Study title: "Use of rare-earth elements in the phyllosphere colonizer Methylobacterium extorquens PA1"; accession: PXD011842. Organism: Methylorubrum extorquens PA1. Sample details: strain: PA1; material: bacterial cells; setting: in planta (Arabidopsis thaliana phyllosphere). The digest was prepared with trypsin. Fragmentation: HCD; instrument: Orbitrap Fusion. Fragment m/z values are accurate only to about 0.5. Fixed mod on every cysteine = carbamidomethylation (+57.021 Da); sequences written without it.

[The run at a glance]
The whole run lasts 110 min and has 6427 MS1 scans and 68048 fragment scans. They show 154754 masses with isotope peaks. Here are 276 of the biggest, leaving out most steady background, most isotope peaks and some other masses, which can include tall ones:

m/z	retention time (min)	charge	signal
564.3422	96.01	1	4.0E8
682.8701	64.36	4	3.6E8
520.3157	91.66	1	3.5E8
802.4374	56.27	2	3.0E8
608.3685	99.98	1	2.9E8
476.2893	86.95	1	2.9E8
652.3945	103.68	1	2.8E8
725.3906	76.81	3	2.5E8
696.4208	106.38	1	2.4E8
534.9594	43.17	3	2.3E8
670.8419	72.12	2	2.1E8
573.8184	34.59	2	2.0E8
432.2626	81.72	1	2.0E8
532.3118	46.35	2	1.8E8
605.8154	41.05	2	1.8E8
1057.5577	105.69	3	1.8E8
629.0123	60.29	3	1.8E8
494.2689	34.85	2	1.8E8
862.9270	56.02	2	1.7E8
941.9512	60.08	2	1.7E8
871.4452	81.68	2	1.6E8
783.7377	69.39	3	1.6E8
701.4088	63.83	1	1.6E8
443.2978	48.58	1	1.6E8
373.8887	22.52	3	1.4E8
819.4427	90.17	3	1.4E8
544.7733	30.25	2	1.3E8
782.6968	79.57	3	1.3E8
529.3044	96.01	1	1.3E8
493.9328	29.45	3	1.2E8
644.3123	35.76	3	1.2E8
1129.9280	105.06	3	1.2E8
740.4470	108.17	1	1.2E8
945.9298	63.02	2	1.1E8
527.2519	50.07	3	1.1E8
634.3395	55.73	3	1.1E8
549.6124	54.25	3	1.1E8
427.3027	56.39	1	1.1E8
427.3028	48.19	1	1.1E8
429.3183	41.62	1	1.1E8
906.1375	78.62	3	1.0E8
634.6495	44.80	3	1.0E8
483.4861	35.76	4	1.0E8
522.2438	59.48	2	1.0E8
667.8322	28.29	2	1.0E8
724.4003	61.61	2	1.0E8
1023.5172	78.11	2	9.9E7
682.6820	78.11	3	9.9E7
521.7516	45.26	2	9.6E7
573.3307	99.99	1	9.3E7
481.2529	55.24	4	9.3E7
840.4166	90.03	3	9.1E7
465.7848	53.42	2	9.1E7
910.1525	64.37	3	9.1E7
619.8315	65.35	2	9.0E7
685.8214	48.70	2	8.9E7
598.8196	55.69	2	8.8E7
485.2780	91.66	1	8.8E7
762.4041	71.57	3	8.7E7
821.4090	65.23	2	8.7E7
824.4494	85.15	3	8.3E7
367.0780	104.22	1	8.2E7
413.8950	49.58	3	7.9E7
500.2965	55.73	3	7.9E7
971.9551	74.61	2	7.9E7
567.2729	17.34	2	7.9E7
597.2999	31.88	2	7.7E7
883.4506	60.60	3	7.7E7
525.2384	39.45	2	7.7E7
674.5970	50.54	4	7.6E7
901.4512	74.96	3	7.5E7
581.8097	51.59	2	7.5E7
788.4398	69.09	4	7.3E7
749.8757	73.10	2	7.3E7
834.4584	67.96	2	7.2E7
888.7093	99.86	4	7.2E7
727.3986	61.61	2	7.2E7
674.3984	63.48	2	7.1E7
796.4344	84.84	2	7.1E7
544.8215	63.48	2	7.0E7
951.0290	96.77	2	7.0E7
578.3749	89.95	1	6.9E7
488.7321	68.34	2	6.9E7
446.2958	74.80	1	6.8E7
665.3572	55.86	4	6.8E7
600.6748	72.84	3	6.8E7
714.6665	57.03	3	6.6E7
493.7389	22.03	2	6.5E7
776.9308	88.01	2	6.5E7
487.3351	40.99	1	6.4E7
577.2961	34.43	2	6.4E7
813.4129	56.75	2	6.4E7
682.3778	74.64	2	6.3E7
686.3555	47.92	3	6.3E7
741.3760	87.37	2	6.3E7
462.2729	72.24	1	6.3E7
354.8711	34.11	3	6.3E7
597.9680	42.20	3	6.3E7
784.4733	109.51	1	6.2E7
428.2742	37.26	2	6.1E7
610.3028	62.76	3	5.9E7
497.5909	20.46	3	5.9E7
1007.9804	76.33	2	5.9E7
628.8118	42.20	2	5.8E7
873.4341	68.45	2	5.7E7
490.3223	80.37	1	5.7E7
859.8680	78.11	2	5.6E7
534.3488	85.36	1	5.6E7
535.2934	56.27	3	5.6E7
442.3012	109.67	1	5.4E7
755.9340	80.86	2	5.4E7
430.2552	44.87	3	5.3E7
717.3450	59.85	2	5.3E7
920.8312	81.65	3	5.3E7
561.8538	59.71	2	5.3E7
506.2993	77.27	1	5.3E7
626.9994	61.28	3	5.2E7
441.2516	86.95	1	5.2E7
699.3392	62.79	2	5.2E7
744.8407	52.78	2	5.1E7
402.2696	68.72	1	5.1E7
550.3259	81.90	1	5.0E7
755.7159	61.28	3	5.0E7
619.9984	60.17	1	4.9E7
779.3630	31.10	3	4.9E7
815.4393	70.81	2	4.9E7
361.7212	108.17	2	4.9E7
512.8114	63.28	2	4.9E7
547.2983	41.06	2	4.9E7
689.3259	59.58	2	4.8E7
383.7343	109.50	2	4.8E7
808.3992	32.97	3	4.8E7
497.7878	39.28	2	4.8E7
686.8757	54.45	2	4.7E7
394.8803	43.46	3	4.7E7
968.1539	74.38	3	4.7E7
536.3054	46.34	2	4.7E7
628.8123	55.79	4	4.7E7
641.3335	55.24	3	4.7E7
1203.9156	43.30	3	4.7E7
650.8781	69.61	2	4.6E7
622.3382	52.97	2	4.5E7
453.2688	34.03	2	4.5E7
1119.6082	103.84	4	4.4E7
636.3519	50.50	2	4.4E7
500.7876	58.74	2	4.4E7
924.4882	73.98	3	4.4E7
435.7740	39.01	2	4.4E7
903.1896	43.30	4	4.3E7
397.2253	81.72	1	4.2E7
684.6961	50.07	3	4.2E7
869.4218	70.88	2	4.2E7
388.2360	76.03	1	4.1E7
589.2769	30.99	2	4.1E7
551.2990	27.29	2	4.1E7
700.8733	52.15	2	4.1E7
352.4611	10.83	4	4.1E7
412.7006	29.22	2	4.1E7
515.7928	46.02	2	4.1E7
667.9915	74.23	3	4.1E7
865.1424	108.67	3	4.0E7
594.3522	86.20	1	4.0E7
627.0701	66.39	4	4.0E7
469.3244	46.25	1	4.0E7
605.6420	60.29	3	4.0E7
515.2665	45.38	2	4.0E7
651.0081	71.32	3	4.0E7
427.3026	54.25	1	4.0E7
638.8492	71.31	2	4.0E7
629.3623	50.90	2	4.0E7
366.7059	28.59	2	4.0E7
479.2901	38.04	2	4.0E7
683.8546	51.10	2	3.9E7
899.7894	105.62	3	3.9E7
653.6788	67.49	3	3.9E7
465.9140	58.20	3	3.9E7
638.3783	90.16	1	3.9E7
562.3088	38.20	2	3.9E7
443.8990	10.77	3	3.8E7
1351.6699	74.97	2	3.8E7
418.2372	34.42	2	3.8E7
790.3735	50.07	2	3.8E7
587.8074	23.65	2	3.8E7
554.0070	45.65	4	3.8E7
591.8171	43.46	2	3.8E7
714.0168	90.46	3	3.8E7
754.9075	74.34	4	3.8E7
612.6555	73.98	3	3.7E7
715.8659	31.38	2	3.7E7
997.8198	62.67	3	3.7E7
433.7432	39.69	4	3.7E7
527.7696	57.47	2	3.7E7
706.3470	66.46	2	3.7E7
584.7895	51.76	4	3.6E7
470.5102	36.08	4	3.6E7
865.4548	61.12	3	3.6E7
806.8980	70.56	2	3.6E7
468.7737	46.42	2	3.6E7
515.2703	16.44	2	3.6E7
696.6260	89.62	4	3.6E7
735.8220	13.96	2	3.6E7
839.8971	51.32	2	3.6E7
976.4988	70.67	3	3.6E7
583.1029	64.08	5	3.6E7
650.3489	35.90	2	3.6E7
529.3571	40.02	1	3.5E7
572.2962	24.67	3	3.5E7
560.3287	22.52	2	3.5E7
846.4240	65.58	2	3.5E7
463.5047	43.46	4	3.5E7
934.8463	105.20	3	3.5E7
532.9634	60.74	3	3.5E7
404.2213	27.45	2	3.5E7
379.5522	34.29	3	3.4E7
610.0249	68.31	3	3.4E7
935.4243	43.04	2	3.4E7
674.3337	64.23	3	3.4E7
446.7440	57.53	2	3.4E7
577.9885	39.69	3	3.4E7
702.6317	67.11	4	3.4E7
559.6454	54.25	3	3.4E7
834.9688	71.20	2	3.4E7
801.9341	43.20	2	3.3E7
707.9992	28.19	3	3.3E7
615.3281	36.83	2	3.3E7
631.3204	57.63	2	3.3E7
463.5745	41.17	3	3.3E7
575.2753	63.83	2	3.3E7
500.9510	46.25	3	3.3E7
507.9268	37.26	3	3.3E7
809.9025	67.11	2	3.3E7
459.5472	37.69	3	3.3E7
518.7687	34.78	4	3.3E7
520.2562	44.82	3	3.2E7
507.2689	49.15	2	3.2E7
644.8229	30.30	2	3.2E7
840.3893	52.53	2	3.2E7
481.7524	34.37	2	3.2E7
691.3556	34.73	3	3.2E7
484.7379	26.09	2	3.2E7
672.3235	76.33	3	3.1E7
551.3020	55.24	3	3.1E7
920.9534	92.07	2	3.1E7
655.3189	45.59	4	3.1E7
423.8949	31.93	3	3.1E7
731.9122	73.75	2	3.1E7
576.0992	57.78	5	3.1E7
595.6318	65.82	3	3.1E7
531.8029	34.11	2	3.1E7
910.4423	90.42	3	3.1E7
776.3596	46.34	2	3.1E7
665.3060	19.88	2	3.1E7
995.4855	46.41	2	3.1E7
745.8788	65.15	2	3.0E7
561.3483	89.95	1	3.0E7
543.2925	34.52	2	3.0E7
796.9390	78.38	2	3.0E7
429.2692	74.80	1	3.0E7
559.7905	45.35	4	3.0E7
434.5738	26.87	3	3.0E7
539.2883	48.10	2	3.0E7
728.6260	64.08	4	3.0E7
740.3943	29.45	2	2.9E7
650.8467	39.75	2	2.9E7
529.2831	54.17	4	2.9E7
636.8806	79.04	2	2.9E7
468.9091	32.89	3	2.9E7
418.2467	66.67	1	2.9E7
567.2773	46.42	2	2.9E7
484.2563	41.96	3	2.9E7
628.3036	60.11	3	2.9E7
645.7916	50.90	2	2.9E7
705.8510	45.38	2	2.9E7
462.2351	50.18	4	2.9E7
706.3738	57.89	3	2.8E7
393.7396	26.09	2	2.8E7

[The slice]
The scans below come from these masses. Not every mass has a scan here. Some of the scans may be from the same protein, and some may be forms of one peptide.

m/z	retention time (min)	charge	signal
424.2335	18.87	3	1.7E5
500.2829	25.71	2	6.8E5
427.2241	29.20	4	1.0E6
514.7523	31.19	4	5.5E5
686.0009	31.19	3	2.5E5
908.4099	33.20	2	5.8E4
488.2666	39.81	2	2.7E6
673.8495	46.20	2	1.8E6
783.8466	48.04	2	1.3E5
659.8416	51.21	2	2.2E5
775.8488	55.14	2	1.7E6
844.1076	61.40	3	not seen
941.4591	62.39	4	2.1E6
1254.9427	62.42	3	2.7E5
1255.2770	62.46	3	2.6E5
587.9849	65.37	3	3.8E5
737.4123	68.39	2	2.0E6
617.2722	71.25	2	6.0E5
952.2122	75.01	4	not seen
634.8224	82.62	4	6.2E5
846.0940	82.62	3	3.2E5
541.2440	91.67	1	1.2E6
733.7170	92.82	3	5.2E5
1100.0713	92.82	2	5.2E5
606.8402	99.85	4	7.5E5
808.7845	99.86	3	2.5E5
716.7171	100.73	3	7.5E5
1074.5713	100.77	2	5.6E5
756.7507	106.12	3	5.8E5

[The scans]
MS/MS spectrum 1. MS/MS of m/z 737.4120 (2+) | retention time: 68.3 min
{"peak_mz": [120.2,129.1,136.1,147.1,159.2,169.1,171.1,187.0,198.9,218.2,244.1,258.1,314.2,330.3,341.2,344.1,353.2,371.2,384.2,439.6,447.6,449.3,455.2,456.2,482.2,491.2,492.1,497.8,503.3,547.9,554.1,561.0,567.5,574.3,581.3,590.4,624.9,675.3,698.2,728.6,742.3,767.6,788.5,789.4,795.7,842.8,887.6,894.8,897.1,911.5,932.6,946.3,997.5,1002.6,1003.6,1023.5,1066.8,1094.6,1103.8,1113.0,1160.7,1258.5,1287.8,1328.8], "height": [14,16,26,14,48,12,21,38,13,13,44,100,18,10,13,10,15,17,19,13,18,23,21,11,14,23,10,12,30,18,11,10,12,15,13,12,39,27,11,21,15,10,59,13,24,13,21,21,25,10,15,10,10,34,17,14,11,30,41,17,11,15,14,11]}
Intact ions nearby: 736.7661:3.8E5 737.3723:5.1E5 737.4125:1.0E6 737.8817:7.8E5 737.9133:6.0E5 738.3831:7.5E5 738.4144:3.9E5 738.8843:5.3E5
Peptide: SVALTDVLTATGTPK
Match confidence: high, 99%
Not ruled out: nothing close
Source protein: Xanthine dehydrogenase family protein molybdopterin-binding subunit (KEC54_04175, A0AAX3WJ25, Methylorubrum extorquens)
Interpreted peaks: 147.1 (y1) | 244.1 (y2) | 503.3 (y5) | 574.3 (y6) | 675.3 (y7) | 788.5 (y8) | 887.6 (y9) | 1002.6 (y10) | 1103.8 (y11) | 1287.8 (y13) | 187.0 (b2) | 258.1 (b3) | 371.2 (b4) | 129.1 (y1-H2O) | 384.2 (y4-H2O) | 169.1 (b2-H2O) | 353.2 (b4-H2O) | 159.2 (a2) | 728.6 (parent-H2O++) | 789.4 (y8 M+1) | 1003.6 (y10 M+1)

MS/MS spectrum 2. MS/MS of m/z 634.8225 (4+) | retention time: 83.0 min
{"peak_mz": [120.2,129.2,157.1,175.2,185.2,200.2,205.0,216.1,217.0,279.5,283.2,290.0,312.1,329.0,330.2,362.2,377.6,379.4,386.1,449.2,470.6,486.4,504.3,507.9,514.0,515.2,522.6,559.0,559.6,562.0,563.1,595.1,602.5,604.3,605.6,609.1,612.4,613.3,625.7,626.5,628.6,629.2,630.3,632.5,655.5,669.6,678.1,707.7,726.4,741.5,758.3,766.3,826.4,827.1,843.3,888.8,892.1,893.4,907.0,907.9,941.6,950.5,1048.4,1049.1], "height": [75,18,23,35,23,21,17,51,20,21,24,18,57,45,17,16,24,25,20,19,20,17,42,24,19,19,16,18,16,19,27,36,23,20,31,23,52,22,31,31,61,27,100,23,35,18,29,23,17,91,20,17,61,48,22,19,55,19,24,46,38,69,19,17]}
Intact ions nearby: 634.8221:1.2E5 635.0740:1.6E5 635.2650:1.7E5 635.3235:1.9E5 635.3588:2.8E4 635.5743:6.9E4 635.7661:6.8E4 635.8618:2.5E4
Peptide: SQILGGVVMGIGSALHEESMLDHR
Match confidence: fairly high, 90%
Not ruled out: nothing close
Source protein: Xanthine dehydrogenase family protein molybdopterin-binding subunit (KEC54_04175, A0AAX3WJ25, Methylorubrum extorquens)
Interpreted peaks: 175.2 (y1) | 312.1 (y2) | 758.3 (y6) | 669.6 (y11++) | 741.5 (y13++) | 826.4 (y15++) | 892.1 (y16++) | 595.1 (y16+++) | 941.6 (y17++) | 1048.4 (y20++) | 216.1 (b2) | 329.0 (b3) | 655.5 (b7) | 726.4 (a8) | 157.1 (y1-H2O or y2++) | 630.3 (parent-H2O++++)

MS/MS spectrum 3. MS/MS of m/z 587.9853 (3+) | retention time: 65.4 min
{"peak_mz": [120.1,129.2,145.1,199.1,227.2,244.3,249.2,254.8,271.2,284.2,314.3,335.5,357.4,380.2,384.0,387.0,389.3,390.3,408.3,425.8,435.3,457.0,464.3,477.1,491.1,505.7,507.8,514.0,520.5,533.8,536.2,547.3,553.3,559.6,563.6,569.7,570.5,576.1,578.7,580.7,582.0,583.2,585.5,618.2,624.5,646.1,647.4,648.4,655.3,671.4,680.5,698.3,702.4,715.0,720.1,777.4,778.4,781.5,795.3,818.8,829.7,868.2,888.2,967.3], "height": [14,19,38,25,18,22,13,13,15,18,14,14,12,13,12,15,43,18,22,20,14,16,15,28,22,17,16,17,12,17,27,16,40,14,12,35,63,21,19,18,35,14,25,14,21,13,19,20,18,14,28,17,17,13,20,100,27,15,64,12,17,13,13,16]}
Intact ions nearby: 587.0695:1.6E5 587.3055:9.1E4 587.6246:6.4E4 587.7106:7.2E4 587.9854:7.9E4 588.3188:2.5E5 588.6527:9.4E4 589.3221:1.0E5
Peptide: no reliable match

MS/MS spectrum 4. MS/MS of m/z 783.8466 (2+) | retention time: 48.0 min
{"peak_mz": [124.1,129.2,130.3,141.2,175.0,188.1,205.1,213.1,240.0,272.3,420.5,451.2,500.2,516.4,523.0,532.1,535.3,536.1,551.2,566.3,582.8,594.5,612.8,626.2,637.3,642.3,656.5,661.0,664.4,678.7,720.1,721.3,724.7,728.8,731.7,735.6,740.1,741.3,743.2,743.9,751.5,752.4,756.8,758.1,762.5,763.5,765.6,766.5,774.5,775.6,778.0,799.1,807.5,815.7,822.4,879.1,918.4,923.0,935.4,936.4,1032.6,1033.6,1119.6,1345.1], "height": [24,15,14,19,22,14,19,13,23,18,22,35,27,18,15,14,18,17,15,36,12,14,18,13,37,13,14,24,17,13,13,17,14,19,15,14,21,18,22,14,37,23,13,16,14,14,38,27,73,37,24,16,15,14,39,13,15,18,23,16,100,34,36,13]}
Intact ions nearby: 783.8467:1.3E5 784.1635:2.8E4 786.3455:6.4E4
Peptide: GM[+15.9949]ENSPLANADFER
Match confidence: high, 99%
Not ruled out: nothing close
Source protein: Xanthine dehydrogenase family protein molybdopterin-binding subunit (KEC54_04175, A0AAX3WJ25, Methylorubrum extorquens)
Interpreted peaks: 451.2 (y3) | 566.3 (y4) | 637.3 (y5) | 751.5 (y6) | 822.4 (y7) | 935.4 (y8) | 1032.6 (y9) | 1119.6 (y10) | 205.1 (b2) | 535.3 (b5) | 774.5 (parent-H2O++) | 752.4 (y6 M+1) | 936.4 (y8 M+1) | 1033.6 (y9 M+1)

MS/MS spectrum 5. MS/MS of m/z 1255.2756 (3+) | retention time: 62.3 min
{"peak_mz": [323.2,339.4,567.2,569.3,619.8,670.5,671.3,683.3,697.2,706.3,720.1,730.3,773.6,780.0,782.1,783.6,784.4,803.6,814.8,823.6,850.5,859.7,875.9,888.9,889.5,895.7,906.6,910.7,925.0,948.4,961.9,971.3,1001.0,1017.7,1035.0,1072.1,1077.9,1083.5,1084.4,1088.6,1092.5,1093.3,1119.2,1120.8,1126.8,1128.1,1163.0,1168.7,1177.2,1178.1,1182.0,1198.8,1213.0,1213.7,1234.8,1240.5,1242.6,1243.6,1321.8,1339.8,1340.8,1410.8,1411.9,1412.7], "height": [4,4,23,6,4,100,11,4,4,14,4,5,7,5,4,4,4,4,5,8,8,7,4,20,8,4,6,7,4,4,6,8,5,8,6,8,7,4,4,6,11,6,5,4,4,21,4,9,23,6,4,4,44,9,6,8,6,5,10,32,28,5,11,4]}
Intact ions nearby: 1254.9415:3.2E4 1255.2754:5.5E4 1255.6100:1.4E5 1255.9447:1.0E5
Peptide: VITHENRPATSDNPEDYQ[+0.9840]DAVAPPGAPFQALATNR
Match confidence: very low, 30%
Not ruled out: VITHENRPATSDNPEDYQDAVAPPGAPFQALATNR at M+1 (very low, 25%); VITHENRPATSDN[+0.9840]PEDYQDAVAPPGAPFQALATNR (very low, 20%); VITHEN[+0.9840]RPATSDNPEDYQDAVAPPGAPFQALATNR (very low, 5%)
Source protein: Xanthine dehydrogenase family protein molybdopterin-binding subunit (KEC54_04175, A0AAX3WJ25, Methylorubrum extorquens), if the peptide is right
Interpreted peaks (best match): 773.6 (y7) | 1017.7 (y9) | 1339.8 (y13) | 670.5 (y13++) | 1410.8 (y14) | 706.3 (y14++) | 850.5 (b7) | 888.9 (b16++) | 1092.5 (b19++) | 1128.1 (b20++) | 1213.0 (b22++) | 1168.7 (b21-H2O++) | 1321.8 (b12 or y13-H2O) | 1340.8 (y13 M+1)

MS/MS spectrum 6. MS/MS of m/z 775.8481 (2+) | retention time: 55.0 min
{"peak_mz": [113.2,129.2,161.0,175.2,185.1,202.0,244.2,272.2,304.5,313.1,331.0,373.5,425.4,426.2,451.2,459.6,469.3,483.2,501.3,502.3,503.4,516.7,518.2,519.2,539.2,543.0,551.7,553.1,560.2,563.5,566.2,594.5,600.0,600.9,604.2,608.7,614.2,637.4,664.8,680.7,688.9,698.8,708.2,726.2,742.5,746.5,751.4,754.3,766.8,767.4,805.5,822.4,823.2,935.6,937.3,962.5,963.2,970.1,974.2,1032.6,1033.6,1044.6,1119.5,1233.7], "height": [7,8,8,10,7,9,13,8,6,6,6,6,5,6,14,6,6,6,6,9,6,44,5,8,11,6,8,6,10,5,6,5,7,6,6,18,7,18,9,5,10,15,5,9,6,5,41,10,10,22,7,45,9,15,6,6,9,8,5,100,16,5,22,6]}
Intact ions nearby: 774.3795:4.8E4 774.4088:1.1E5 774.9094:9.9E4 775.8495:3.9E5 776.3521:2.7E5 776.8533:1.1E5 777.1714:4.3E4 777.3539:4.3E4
Against scan 4, this peptide measures about 16.00 Da lighter. The peaks in common include that scan's y3, y4, y5, y6, y7, y8, y9 and y10. Moved by the same mass: scan 4's b5 to 519.2.
Peptide: GMENSPLANADFER
Match confidence: high, 99%
Not ruled out: nothing close
Source protein: Xanthine dehydrogenase family protein molybdopterin-binding subunit (KEC54_04175, A0AAX3WJ25, Methylorubrum extorquens)
Interpreted peaks: 175.2 (y1) | 451.2 (y3) | 566.2 (y4) | 637.4 (y5) | 751.4 (y6) | 822.4 (y7) | 935.6 (y8) | 1032.6 (y9) | 516.7 (y9++) | 1119.5 (y10) | 560.2 (y10++) | 1233.7 (y11) | 519.2 (b5) | 805.5 (y7-NH3) | 501.3 (b5-H2O) | 502.3 (b5-NH3) | 161.0 (a2) | 766.8 (parent-H2O++) | 823.2 (y7 M+1) | 1033.6 (y9 M+1)

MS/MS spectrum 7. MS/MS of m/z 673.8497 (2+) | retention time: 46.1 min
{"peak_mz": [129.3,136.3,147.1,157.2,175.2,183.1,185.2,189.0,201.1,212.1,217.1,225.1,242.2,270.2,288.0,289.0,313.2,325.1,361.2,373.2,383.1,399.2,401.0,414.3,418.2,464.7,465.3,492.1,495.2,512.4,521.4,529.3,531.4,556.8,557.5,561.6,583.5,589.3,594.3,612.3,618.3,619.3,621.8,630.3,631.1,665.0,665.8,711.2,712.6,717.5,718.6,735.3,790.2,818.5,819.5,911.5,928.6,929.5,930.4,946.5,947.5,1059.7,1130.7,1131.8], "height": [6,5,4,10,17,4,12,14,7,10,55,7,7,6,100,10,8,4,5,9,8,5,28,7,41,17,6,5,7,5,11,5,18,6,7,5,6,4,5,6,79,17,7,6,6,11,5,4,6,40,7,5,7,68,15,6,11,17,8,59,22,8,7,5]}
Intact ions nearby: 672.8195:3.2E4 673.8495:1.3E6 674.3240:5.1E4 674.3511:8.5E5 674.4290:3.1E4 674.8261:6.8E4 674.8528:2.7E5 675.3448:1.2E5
Peptide: SEALQTVSLGADR
Match confidence: high, 99%
Not ruled out: nothing close
Source protein: Xanthine dehydrogenase family protein molybdopterin-binding subunit (KEC54_04175, A0AAX3WJ25, Methylorubrum extorquens)
Interpreted peaks: 175.2 (y1) | 361.2 (y3) | 418.2 (y4) | 531.4 (y5) | 618.3 (y6) | 717.5 (y7) | 818.5 (y8) | 946.5 (y9) | 1059.7 (y10) | 1130.7 (y11) | 217.1 (b2) | 288.0 (b3) | 529.3 (b5) | 630.3 (b6) | 929.5 (b9) | 157.2 (y1-H2O) | 464.7 (y9-H2O++) | 521.4 (y10-H2O++) | 270.2 (b3-H2O) | 383.1 (b4-H2O) | 612.3 (b6-H2O) | 911.5 (b9-H2O) | 189.0 (a2) | 373.2 (a4) | 665.0 (parent-H2O++) | 619.3 (y6 M+1) | 718.6 (y7 M+1) | 819.5 (y8 M+1) | 930.4 (b9 M+1) | 947.5 (y9 M+1) | 1131.8 (y11 M+1)

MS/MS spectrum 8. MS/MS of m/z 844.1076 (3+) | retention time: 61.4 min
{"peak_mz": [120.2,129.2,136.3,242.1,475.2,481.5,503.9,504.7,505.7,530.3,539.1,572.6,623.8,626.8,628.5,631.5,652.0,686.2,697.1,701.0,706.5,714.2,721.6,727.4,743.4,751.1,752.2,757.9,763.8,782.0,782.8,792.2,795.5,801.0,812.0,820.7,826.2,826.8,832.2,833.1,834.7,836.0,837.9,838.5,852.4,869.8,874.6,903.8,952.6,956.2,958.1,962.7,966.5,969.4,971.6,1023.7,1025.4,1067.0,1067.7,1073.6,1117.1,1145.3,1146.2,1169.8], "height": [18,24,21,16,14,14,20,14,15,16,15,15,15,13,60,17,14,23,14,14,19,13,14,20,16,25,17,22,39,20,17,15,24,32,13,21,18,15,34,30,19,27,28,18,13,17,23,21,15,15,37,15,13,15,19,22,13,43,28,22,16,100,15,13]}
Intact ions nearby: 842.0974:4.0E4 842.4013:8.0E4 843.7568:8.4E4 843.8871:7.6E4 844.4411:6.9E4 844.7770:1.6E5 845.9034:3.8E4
Peptide: IQGVSNTHDYIASAFGLKPEQVR
Match confidence: high, 99%
Not ruled out: nothing close
Source protein: Xanthine dehydrogenase family protein molybdopterin-binding subunit (KEC54_04175, A0AAX3WJ25, Methylorubrum extorquens)
Interpreted peaks: 628.5 (y5) | 1073.6 (y9) | 652.0 (y12++) | 966.5 (y17++) | 1023.7 (y18++) | 1067.0 (y19++) | 1117.1 (y20++) | 1145.3 (y21++) | 763.8 (y21+++) | 242.1 (b2) | 952.6 (b9) | 1169.8 (b22-H2O++) | 120.2 (immonium F) | 136.3 (immonium Y)

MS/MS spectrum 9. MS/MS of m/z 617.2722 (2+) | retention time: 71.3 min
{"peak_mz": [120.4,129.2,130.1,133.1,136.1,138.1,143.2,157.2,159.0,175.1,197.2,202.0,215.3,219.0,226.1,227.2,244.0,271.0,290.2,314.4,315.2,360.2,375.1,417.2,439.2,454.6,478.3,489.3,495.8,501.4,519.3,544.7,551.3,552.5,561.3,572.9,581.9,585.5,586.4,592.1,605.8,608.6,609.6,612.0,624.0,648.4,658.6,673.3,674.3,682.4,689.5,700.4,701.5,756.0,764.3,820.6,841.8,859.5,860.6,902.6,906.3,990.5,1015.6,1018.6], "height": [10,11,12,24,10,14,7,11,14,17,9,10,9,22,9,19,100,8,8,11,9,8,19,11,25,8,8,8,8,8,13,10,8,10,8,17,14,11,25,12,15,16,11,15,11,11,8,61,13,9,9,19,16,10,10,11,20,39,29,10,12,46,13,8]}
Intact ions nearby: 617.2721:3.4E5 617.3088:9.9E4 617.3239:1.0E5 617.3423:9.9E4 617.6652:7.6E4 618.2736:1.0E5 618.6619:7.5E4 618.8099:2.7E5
Peptide: DQMWSFTYR
Match confidence: high, 99%
Not ruled out: nothing close
Source protein: Xanthine dehydrogenase family protein molybdopterin-binding subunit (KEC54_04175, A0AAX3WJ25, Methylorubrum extorquens)
Interpreted peaks: 175.1 (y1) | 439.2 (y3) | 586.4 (y4) | 673.3 (y5) | 859.5 (y6) | 990.5 (y7) | 495.8 (y7++) | 244.0 (b2) | 375.1 (b3) | 561.3 (b4) | 648.4 (b5) | 226.1 (b2-H2O) | 227.2 (b2-NH3) | 608.6 (parent-H2O++) | 136.1 (immonium Y) | 159.0 (immonium W) | 674.3 (y5 M+1)

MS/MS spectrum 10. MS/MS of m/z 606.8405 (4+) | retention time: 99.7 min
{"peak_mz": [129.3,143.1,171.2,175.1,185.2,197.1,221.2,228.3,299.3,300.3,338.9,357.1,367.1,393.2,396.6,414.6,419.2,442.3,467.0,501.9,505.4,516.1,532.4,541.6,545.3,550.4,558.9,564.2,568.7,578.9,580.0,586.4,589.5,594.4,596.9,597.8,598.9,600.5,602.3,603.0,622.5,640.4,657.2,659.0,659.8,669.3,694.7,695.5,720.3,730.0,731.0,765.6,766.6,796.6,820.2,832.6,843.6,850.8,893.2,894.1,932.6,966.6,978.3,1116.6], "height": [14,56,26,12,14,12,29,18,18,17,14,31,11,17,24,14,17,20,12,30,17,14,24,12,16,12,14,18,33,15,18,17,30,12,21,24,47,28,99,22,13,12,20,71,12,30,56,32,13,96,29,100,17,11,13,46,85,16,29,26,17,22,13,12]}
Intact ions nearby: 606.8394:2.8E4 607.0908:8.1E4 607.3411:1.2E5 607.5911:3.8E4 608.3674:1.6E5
Peptide: GLGEIGIVGVAAAISNAVYHATGKR
Match confidence: high, 99%
Not ruled out: nothing close
Source protein: Xanthine dehydrogenase family protein molybdopterin-binding subunit (KEC54_04175, A0AAX3WJ25, Methylorubrum extorquens)
Interpreted peaks: 175.1 (y1) | 532.4 (y5) | 669.3 (y6) | 832.6 (y7) | 501.9 (y9++) | 1116.6 (y10) | 558.9 (y10++) | 659.0 (y12++) | 694.7 (y13++) | 730.0 (y14++) | 765.6 (y15++) | 843.6 (y17++) | 893.2 (y18++) | 978.3 (y20++) | 171.2 (b2) | 228.3 (b3) | 357.1 (b4) | 640.4 (b7) | 796.6 (b9) | 966.6 (b11) | 622.5 (b7-H2O) | 143.1 (a2)

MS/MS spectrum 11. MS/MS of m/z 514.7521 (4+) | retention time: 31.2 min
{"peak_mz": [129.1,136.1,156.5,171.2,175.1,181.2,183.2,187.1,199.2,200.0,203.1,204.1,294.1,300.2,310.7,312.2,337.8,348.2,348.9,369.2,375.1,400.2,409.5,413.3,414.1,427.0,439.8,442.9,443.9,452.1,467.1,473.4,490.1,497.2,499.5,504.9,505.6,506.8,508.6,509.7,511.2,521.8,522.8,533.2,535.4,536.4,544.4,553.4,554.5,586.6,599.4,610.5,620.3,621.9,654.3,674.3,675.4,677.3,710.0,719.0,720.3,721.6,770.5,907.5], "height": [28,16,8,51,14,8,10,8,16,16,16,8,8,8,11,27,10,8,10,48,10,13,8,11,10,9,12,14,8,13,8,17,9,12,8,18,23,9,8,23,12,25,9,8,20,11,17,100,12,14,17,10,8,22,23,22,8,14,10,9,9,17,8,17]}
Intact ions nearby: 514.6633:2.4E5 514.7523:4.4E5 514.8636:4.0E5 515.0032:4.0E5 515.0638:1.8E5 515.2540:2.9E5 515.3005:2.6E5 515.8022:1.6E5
Peptide: LKNYTESDPTEDKPFGSK
Match confidence: fairly high, 90%
Not ruled out: nothing close
Source protein: Xanthine dehydrogenase family protein molybdopterin-binding subunit (KEC54_04175, A0AAX3WJ25, Methylorubrum extorquens)
Interpreted peaks: 535.4 (y5) | 907.5 (y8) | 504.9 (y9++) | 553.4 (y10++) | 369.2 (y10+++) | 654.3 (y12++) | 719.0 (y13++) | 620.3 (b5) | 310.7 (b5++) | 129.1 (y1-H2O) | 136.1 (immonium Y)

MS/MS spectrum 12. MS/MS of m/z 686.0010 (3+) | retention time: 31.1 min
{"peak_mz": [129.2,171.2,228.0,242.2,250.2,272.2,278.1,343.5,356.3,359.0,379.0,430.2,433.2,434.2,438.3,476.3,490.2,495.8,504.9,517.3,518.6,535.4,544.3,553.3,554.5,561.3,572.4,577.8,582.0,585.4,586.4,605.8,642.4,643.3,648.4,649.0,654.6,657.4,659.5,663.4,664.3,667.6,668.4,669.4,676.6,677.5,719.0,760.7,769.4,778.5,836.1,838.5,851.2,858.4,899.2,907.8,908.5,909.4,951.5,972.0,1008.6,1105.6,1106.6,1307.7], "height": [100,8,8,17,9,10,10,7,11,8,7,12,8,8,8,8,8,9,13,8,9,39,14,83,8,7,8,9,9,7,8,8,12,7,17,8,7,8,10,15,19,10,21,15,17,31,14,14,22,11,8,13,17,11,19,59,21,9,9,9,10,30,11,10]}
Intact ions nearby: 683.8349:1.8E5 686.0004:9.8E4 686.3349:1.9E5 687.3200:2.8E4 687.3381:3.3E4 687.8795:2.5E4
Same neutral mass as scan 11, in a different charge state and at about the same time. Shared peaks include that scan's y5, y9++, y10++, y12++ and y13++.
Peptide: LKNYTESDPTEDKPFGSK
Match confidence: high, 99%
Not ruled out: nothing close
Source protein: Xanthine dehydrogenase family protein molybdopterin-binding subunit (KEC54_04175, A0AAX3WJ25, Methylorubrum extorquens)
Interpreted peaks: 438.3 (y4) | 535.4 (y5) | 663.4 (y6) | 778.5 (y7) | 1008.6 (y9) | 504.9 (y9++) | 1105.6 (y10) | 553.3 (y10++) | 1307.7 (y12) | 654.6 (y12++) | 719.0 (y13++) | 769.4 (y14++) | 851.2 (y15++) | 907.8 (y16++) | 605.8 (y16+++) | 972.0 (y17++) | 648.4 (y17+++) | 242.2 (b2) | 356.3 (b3) | 951.5 (b8) | 476.3 (b8++) | 129.2 (y1-H2O) | 517.3 (y5-H2O) | 495.8 (y9-H2O++) | 1106.6 (y10 M+1)

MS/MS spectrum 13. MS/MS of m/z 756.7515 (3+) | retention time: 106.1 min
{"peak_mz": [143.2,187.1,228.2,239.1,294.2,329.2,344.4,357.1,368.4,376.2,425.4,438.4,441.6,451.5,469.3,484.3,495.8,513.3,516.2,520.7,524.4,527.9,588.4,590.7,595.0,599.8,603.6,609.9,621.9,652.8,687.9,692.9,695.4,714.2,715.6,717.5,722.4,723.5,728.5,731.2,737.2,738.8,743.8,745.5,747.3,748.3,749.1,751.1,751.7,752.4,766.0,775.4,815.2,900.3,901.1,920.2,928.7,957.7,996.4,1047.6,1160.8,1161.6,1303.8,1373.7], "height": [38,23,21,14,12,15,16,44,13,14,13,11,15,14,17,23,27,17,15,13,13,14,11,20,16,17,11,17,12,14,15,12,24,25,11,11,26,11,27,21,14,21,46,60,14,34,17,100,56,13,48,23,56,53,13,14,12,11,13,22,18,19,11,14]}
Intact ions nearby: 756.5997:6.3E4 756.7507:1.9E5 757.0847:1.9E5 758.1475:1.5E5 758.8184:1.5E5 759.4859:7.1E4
Relative to scan 10, this peptide measures about 156.10 Da lighter. The peaks in common include scan 10's b3 and b4. Moved by the same mass, divided by the ion's charge: that scan's y5 to 376.2 (y4 here), y6 to 513.3 (y5 here), y18++ to 815.2 (y17++ here), y20++ to 900.3 (y19++ here).
Peptide: GLGEIGIVGVAAAISNAVYHATGK
Match confidence: fairly high, 90%
Not ruled out: nothing close
Source protein: Xanthine dehydrogenase family protein molybdopterin-binding subunit (KEC54_04175, A0AAX3WJ25, Methylorubrum extorquens)
Interpreted peaks: 376.2 (y4) | 513.3 (y5) | 775.4 (y7) | 1047.6 (y10) | 524.4 (y10++) | 1160.8 (y11) | 1373.7 (y14) | 737.2 (y15++) | 815.2 (y17++) | 900.3 (y19++) | 228.2 (b3) | 357.1 (b4) | 187.1 (y2-NH3) | 143.2 (a2) | 329.2 (a4) | 751.1 (parent-H2O+++)

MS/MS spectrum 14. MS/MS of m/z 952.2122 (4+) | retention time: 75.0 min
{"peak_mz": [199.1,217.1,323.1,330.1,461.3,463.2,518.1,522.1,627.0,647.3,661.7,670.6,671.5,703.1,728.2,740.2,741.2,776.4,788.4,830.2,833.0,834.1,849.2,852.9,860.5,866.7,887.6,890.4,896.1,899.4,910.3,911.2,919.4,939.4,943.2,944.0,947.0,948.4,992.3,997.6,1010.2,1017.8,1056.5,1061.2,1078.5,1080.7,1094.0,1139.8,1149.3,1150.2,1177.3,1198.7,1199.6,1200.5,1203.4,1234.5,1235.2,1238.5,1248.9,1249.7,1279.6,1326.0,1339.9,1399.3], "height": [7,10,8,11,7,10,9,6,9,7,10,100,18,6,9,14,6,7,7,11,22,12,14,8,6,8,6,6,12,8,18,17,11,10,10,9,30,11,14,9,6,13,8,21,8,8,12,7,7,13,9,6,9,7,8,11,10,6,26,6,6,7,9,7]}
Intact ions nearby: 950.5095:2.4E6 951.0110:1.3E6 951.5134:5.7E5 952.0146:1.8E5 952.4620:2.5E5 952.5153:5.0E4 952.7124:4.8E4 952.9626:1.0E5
Peptide: [+43.0058]-VITHENRPATSDNPEDYQDAVAPPGAPFQALATNR
Match confidence: low, 40%
Not ruled out: nothing close
Source protein: Xanthine dehydrogenase family protein molybdopterin-binding subunit (KEC54_04175, A0AAX3WJ25, Methylorubrum extorquens), if the peptide is right
Interpreted peaks: 461.3 (y4) | 323.1 (y6++) | 1017.8 (y9) | 1339.9 (y13) | 670.6 (y13++) | 1279.6 (y24++) | 1249.7 (b11) | 740.2 (b13++) | 788.4 (b14++) | 852.9 (b15++) | 992.3 (b17++) | 1149.3 (b20++) | 1198.7 (b21++) | 1234.5 (b22++) | 1078.5 (b30+++)

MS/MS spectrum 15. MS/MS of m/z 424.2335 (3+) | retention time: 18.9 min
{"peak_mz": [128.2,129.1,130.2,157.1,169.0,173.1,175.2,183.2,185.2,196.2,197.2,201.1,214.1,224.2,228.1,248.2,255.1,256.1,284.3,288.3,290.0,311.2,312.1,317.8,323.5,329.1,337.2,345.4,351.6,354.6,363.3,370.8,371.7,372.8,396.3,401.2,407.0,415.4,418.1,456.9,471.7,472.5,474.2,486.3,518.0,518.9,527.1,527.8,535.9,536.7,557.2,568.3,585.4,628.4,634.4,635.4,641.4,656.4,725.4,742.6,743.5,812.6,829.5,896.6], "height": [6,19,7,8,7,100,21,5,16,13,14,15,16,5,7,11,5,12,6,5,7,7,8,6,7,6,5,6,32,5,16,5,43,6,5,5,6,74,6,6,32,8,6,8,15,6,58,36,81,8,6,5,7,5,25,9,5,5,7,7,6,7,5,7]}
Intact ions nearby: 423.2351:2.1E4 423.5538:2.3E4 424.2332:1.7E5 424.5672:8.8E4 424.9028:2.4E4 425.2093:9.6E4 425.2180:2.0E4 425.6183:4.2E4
Peptide: TVQISPAAGRDR
Match confidence: high, 98%
Not ruled out: nothing close
Source protein: Xanthine dehydrogenase family protein molybdopterin-binding subunit (KEC54_04175, A0AAX3WJ25, Methylorubrum extorquens)
Interpreted peaks: 175.2 (y1) | 371.7 (y7++) | 248.2 (y7+++) | 829.5 (y8) | 415.4 (y8++) | 471.7 (y9++) | 535.9 (y10++) | 585.4 (y11++) | 201.1 (b2) | 329.1 (b3) | 157.1 (y1-H2O) | 183.2 (b2-H2O) | 311.2 (b3-H2O) | 312.1 (b3-NH3) | 173.1 (a2)

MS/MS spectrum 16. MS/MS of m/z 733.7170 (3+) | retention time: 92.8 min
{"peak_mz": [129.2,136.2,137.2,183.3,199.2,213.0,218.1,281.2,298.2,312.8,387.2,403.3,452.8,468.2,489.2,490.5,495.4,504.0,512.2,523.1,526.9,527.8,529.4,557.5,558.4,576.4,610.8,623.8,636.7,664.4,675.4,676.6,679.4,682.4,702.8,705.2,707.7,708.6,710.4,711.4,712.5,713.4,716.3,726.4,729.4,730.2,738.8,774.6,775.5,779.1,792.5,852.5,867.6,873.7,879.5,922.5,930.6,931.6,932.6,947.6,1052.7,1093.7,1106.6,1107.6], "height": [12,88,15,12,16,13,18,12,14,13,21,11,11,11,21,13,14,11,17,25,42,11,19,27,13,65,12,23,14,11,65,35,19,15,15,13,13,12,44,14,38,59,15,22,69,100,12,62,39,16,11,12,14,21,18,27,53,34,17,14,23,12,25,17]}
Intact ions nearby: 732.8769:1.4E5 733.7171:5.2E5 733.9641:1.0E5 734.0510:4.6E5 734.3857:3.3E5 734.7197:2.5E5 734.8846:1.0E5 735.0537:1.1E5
Peptide: YAGEFAAPDLAYGVVVSSAIAK
Match confidence: fairly high, 90%
Not ruled out: nothing close
Source protein: Xanthine dehydrogenase family protein molybdopterin-binding subunit (KEC54_04175, A0AAX3WJ25, Methylorubrum extorquens)
Interpreted peaks: 218.1 (y2) | 576.4 (y6) | 675.4 (y7) | 774.6 (y8) | 873.7 (y9) | 930.6 (y10) | 1093.7 (y11) | 710.4 (b7) | 922.5 (b9) | 1106.6 (b11) | 713.4 (b14++) | 129.2 (y1-H2O) | 403.3 (b4-H2O) | 682.4 (a7) | 136.2 (immonium Y) | 676.6 (y7 M+1) | 711.4 (b7 M+1) | 775.5 (y8 M+1) | 931.6 (y10 M+1) | 1107.6 (b11 M+1)

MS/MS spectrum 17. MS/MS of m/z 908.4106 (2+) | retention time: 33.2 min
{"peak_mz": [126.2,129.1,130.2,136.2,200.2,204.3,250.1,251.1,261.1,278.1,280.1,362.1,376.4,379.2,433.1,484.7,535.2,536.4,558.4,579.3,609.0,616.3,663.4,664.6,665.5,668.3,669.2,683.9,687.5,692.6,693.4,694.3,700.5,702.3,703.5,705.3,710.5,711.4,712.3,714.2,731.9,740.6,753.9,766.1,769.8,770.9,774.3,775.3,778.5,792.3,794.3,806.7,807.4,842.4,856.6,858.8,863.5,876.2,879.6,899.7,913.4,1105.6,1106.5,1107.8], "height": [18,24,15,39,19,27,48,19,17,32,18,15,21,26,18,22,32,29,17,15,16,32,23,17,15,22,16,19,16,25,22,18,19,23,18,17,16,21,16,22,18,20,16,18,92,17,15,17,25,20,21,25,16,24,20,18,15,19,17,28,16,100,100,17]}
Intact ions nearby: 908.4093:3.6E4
Peptide: NYTESDPTEDKPFGSK at M+1
Match confidence: fairly high, 85%
Not ruled out: nothing close
Source protein: Xanthine dehydrogenase family protein molybdopterin-binding subunit (KEC54_04175, A0AAX3WJ25, Methylorubrum extorquens)
Interpreted peaks: 535.2 (y5) | 663.4 (y6) | 778.5 (y7) | 1105.6 (y10) | 769.8 (y14++) | 278.1 (b2) | 379.2 (b3) | 807.4 (b7) | 129.1 (y1-H2O) | 261.1 (b2-NH3) | 362.1 (b3-NH3) | 250.1 (a2) | 136.2 (immonium Y)

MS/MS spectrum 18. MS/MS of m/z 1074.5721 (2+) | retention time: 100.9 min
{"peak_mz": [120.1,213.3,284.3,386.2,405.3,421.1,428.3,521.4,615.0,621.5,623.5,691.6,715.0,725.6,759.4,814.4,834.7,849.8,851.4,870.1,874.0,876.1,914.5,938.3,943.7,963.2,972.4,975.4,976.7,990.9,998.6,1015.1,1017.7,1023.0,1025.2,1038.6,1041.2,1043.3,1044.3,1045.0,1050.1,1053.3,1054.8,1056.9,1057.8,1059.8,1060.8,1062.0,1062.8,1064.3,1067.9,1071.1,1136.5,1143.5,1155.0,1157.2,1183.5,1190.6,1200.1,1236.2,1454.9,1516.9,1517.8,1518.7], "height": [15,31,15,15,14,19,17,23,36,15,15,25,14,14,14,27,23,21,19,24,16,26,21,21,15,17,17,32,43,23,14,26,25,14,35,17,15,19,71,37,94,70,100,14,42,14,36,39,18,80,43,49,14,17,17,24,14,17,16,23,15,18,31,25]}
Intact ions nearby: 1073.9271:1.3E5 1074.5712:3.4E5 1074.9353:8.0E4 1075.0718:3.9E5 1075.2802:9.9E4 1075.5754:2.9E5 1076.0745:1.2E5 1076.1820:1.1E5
Peptide: IVFSGQPVALVVAEDFETAR
Match confidence: fairly high, 90%
Not ruled out: nothing close
Source protein: Xanthine dehydrogenase family protein molybdopterin-binding subunit (KEC54_04175, A0AAX3WJ25, Methylorubrum extorquens)
Interpreted peaks: 623.5 (y5) | 938.3 (y8) | 1136.5 (y10) | 1516.9 (y14) | 851.4 (y16++) | 213.3 (b2) | 120.1 (immonium F)

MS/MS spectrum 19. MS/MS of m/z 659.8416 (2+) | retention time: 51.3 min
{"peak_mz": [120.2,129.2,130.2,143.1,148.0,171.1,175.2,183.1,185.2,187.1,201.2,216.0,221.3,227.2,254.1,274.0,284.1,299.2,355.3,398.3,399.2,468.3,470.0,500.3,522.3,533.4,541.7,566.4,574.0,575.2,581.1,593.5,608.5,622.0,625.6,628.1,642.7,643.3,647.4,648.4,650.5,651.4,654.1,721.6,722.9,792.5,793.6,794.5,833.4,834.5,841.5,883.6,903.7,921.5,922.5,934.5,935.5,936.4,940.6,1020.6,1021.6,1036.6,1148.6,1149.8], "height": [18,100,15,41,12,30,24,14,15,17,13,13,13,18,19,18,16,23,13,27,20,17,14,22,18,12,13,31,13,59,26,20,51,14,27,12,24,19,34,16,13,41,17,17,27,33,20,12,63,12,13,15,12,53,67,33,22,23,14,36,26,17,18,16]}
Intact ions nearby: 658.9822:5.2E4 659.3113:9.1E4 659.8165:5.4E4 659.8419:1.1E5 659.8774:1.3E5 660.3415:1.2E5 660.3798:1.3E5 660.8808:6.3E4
Peptide: GIITTWNTGAER
Match confidence: high, 99%
Not ruled out: nothing close
Source protein: histidine kinase (KEC54_07655, A0AAX3WJ83, Methylorubrum extorquens)
Interpreted peaks: 175.2 (y1) | 533.4 (y5) | 647.4 (y6) | 833.4 (y7) | 934.5 (y8) | 1148.6 (y10) | 575.2 (y10++) | 171.1 (b2) | 284.1 (b3) | 468.3 (b5-H2O) | 143.1 (a2) | 648.4 (y6 M+1) | 834.5 (y7 M+1) | 935.5 (y8 M+1) | 1149.8 (y10 M+1)

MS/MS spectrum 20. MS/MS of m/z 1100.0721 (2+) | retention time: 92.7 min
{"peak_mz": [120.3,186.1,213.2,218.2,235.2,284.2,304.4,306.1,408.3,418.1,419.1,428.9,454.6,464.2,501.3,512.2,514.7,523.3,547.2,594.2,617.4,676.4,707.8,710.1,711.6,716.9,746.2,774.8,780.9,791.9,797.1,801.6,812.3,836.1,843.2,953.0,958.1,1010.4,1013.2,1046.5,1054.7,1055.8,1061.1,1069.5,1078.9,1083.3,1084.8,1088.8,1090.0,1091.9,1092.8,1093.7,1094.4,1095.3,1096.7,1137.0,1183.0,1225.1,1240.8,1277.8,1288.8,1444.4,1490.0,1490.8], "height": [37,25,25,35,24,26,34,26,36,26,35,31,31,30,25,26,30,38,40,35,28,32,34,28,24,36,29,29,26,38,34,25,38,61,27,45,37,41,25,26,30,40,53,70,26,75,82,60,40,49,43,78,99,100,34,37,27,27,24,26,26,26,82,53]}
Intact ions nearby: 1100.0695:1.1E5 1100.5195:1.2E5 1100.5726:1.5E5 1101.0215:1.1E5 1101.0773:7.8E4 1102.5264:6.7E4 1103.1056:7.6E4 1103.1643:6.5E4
The same neutral mass as scan 16, at another charge and at about the same time. The peaks in common include that scan's b7, y2 and y11.
Peptide: YAGEFAAPDLAYGVVVSSAIAK
Match confidence: fairly high, 90%
Not ruled out: nothing close
Source protein: Xanthine dehydrogenase family protein molybdopterin-binding subunit (KEC54_04175, A0AAX3WJ25, Methylorubrum extorquens)
Interpreted peaks: 218.2 (y2) | 1093.7 (y11) | 547.2 (y11++) | 1277.8 (y13) | 1490.0 (y15) | 780.9 (y16++) | 235.2 (b2) | 710.1 (b7) | 1091.9 (parent-NH3++) | 120.3 (immonium F) | 1490.8 (y15 M+1)

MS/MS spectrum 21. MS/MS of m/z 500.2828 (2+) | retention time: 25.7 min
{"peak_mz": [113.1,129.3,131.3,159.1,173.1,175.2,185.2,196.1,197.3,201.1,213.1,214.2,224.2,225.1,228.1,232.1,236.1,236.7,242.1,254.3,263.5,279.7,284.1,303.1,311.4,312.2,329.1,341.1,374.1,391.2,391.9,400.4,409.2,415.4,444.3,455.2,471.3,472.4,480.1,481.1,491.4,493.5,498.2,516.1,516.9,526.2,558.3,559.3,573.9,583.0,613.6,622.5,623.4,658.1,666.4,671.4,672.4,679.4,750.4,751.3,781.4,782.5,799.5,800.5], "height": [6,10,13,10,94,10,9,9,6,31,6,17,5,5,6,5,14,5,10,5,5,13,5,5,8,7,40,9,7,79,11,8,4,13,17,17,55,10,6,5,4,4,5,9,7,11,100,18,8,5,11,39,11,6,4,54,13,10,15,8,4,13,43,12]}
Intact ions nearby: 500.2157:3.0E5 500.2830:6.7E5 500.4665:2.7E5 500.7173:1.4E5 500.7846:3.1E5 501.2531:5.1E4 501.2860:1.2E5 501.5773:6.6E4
Compared with scan 15, the neutral mass is about 271.13 Da lighter. Shared peaks include scan 15's b2, b3 and y1. Moved by the same mass, divided by the ion's charge: scan 15's y8 to 558.3 (y6 here), y8++ to 279.7 (y6++ here), y10++ to 400.4 (y8++ here).
Peptide: TVQISPAAGR
Match confidence: high, 99%
Not ruled out: nothing close
Source protein: Xanthine dehydrogenase family protein molybdopterin-binding subunit (KEC54_04175, A0AAX3WJ25, Methylorubrum extorquens)
Interpreted peaks: 175.2 (y1) | 232.1 (y2) | 303.1 (y3) | 374.1 (y4) | 471.3 (y5) | 558.3 (y6) | 279.7 (y6++) | 671.4 (y7) | 799.5 (y8) | 400.4 (y8++) | 201.1 (b2) | 329.1 (b3) | 214.2 (y2-H2O) | 781.4 (y8-H2O) | 782.5 (y8-NH3) | 679.4 (b7-H2O) | 750.4 (b8-H2O) | 173.1 (a2) | 491.4 (parent-H2O++) | 472.4 (y5 M+1) | 559.3 (y6 M+1) | 672.4 (y7 M+1) | 751.3 (b8-H2O M+1) | 800.5 (y8 M+1)

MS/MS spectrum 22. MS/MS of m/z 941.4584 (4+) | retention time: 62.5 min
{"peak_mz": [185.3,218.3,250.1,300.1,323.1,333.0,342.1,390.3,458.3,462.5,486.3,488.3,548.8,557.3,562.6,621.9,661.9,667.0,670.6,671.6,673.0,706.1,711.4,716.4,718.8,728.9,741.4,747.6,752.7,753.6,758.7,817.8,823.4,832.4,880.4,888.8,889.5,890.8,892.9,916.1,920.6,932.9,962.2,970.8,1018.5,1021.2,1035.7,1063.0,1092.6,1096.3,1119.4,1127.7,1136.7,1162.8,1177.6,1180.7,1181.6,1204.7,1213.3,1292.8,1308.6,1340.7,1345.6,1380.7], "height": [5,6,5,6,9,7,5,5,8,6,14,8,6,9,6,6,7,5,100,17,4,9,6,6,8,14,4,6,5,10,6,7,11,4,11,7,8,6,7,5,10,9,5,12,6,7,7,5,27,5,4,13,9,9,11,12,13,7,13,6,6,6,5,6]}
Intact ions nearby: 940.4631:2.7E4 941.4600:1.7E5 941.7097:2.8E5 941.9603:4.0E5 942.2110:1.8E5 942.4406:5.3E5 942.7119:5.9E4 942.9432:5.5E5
Peptide: VITHENRPATSDNPEDYQDAVAPPGAPFQALATNR
Match confidence: fairly high, 90%
Not ruled out: nothing close
Source protein: Xanthine dehydrogenase family protein molybdopterin-binding subunit (KEC54_04175, A0AAX3WJ25, Methylorubrum extorquens)
Interpreted peaks: 390.3 (y3) | 323.1 (y6++) | 920.6 (y8) | 621.9 (y12++) | 670.6 (y13++) | 706.1 (y14++) | 1018.5 (b9) | 718.8 (b13++) | 970.8 (b17++) | 557.3 (y5-NH3) | 832.4 (b7-H2O) | 185.3 (a2) | 1127.7 (b20++ or y11-H2O)

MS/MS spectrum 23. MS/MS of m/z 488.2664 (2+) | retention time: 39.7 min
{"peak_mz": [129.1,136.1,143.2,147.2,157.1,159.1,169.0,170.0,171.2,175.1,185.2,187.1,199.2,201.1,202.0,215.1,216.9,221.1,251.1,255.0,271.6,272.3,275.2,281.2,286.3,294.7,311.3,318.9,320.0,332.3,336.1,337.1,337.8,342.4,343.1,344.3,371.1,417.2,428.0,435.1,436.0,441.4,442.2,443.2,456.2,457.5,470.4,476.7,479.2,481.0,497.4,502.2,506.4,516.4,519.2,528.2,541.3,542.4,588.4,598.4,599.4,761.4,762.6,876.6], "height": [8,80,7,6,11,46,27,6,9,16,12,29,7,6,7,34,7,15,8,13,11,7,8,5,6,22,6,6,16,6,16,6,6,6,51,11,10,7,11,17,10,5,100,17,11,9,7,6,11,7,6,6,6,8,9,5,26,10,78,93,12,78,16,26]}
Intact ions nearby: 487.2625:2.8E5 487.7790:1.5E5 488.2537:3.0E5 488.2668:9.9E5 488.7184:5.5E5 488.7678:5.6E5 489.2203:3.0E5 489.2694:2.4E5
Peptide: VDYGVVAPR
Match confidence: high, 99%
Not ruled out: nothing close
Source protein: Xanthine dehydrogenase family protein molybdopterin-binding subunit (KEC54_04175, A0AAX3WJ25, Methylorubrum extorquens)
Interpreted peaks: 175.1 (y1) | 272.3 (y2) | 343.1 (y3) | 442.2 (y4) | 541.3 (y5) | 271.6 (y5++) | 598.4 (y6) | 761.4 (y7) | 876.6 (y8) | 215.1 (b2) | 435.1 (b4) | 157.1 (y1-H2O) | 255.0 (y2-NH3) | 417.2 (b4-H2O) | 187.1 (a2) | 479.2 (parent-H2O++) | 136.1 (immonium Y) | 443.2 (y4 M+1) | 542.4 (y5 M+1) | 599.4 (y6 M+1) | 762.6 (y7 M+1)

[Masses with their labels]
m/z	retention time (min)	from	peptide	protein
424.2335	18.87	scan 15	TVQISPAAGRDR	Xanthine dehydrogenase family protein molybdopterin-binding subunit (A0AAX3WJ25)
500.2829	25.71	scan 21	TVQISPAAGR	Xanthine dehydrogenase family protein molybdopterin-binding subunit (A0AAX3WJ25)
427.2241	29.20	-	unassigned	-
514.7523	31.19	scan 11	LKNYTESDPTEDKPFGSK	Xanthine dehydrogenase family protein molybdopterin-binding subunit (A0AAX3WJ25)
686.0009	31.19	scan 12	LKNYTESDPTEDKPFGSK	Xanthine dehydrogenase family protein molybdopterin-binding subunit (A0AAX3WJ25)
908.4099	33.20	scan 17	NYTESDPTEDKPFGSK at M+1	Xanthine dehydrogenase family protein molybdopterin-binding subunit (A0AAX3WJ25)
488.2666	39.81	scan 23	VDYGVVAPR	Xanthine dehydrogenase family protein molybdopterin-binding subunit (A0AAX3WJ25)
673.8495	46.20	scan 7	SEALQTVSLGADR	Xanthine dehydrogenase family protein molybdopterin-binding subunit (A0AAX3WJ25)
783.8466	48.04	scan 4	GM[+15.9949]ENSPLANADFER	Xanthine dehydrogenase family protein molybdopterin-binding subunit (A0AAX3WJ25)
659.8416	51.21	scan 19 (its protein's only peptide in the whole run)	GIITTWNTGAER	histidine kinase (A0AAX3WJ83) (rests on one peptide)
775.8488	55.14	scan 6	GMENSPLANADFER	Xanthine dehydrogenase family protein molybdopterin-binding subunit (A0AAX3WJ25)
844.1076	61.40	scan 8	IQGVSNTHDYIASAFGLKPEQVR	Xanthine dehydrogenase family protein molybdopterin-binding subunit (A0AAX3WJ25)
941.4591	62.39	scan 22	VITHENRPATSDNPEDYQDAVAPPGAPFQALATNR	Xanthine dehydrogenase family protein molybdopterin-binding subunit (A0AAX3WJ25)
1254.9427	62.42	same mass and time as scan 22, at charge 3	VITHENRPATSDNPEDYQDAVAPPGAPFQALATNR	Xanthine dehydrogenase family protein molybdopterin-binding subunit (A0AAX3WJ25)
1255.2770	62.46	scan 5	VITHENRPATSDNPEDYQ[+0.9840]DAVAPPGAPFQALATNR (only a guess)	Xanthine dehydrogenase family protein molybdopterin-binding subunit (A0AAX3WJ25), if the peptide is right
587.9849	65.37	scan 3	unassigned	-
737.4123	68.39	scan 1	SVALTDVLTATGTPK	Xanthine dehydrogenase family protein molybdopterin-binding subunit (A0AAX3WJ25)
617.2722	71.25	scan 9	DQMWSFTYR	Xanthine dehydrogenase family protein molybdopterin-binding subunit (A0AAX3WJ25)
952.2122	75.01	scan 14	[+43.0058]-VITHENRPATSDNPEDYQDAVAPPGAPFQALATNR (only a guess)	Xanthine dehydrogenase family protein molybdopterin-binding subunit (A0AAX3WJ25), if the peptide is right
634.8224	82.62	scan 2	SQILGGVVMGIGSALHEESMLDHR	Xanthine dehydrogenase family protein molybdopterin-binding subunit (A0AAX3WJ25)
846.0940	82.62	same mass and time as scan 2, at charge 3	SQILGGVVMGIGSALHEESMLDHR	Xanthine dehydrogenase family protein molybdopterin-binding subunit (A0AAX3WJ25)
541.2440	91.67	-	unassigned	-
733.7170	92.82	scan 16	YAGEFAAPDLAYGVVVSSAIAK	Xanthine dehydrogenase family protein molybdopterin-binding subunit (A0AAX3WJ25)
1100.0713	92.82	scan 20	YAGEFAAPDLAYGVVVSSAIAK	Xanthine dehydrogenase family protein molybdopterin-binding subunit (A0AAX3WJ25)
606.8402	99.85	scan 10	GLGEIGIVGVAAAISNAVYHATGKR	Xanthine dehydrogenase family protein molybdopterin-binding subunit (A0AAX3WJ25)
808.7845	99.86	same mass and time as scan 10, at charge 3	GLGEIGIVGVAAAISNAVYHATGKR	Xanthine dehydrogenase family protein molybdopterin-binding subunit (A0AAX3WJ25)
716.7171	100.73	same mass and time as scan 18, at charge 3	IVFSGQPVALVVAEDFETAR	Xanthine dehydrogenase family protein molybdopterin-binding subunit (A0AAX3WJ25)
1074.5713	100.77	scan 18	IVFSGQPVALVVAEDFETAR	Xanthine dehydrogenase family protein molybdopterin-binding subunit (A0AAX3WJ25)
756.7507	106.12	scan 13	GLGEIGIVGVAAAISNAVYHATGK	Xanthine dehydrogenase family protein molybdopterin-binding subunit (A0AAX3WJ25)

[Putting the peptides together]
- Scans 1, 2, 4, 6, 7, 8, 9, 10, 11, 12, 13, 15, 16, 17, 18, 20, 21, 22 and 23: 16 peptides of Xanthine dehydrogenase family protein molybdopterin-binding subunit (KEC54_04175, A0AAX3WJ25, Methylorubrum extorquens). These scans cover residues 2-13, 34-55, 75-129, 137-145, 221-243, 284-305, 392-409, 546-559, 576-590, 650-673 and 714-738 of its 753 residues. Scans 5 and 14 may belong here too.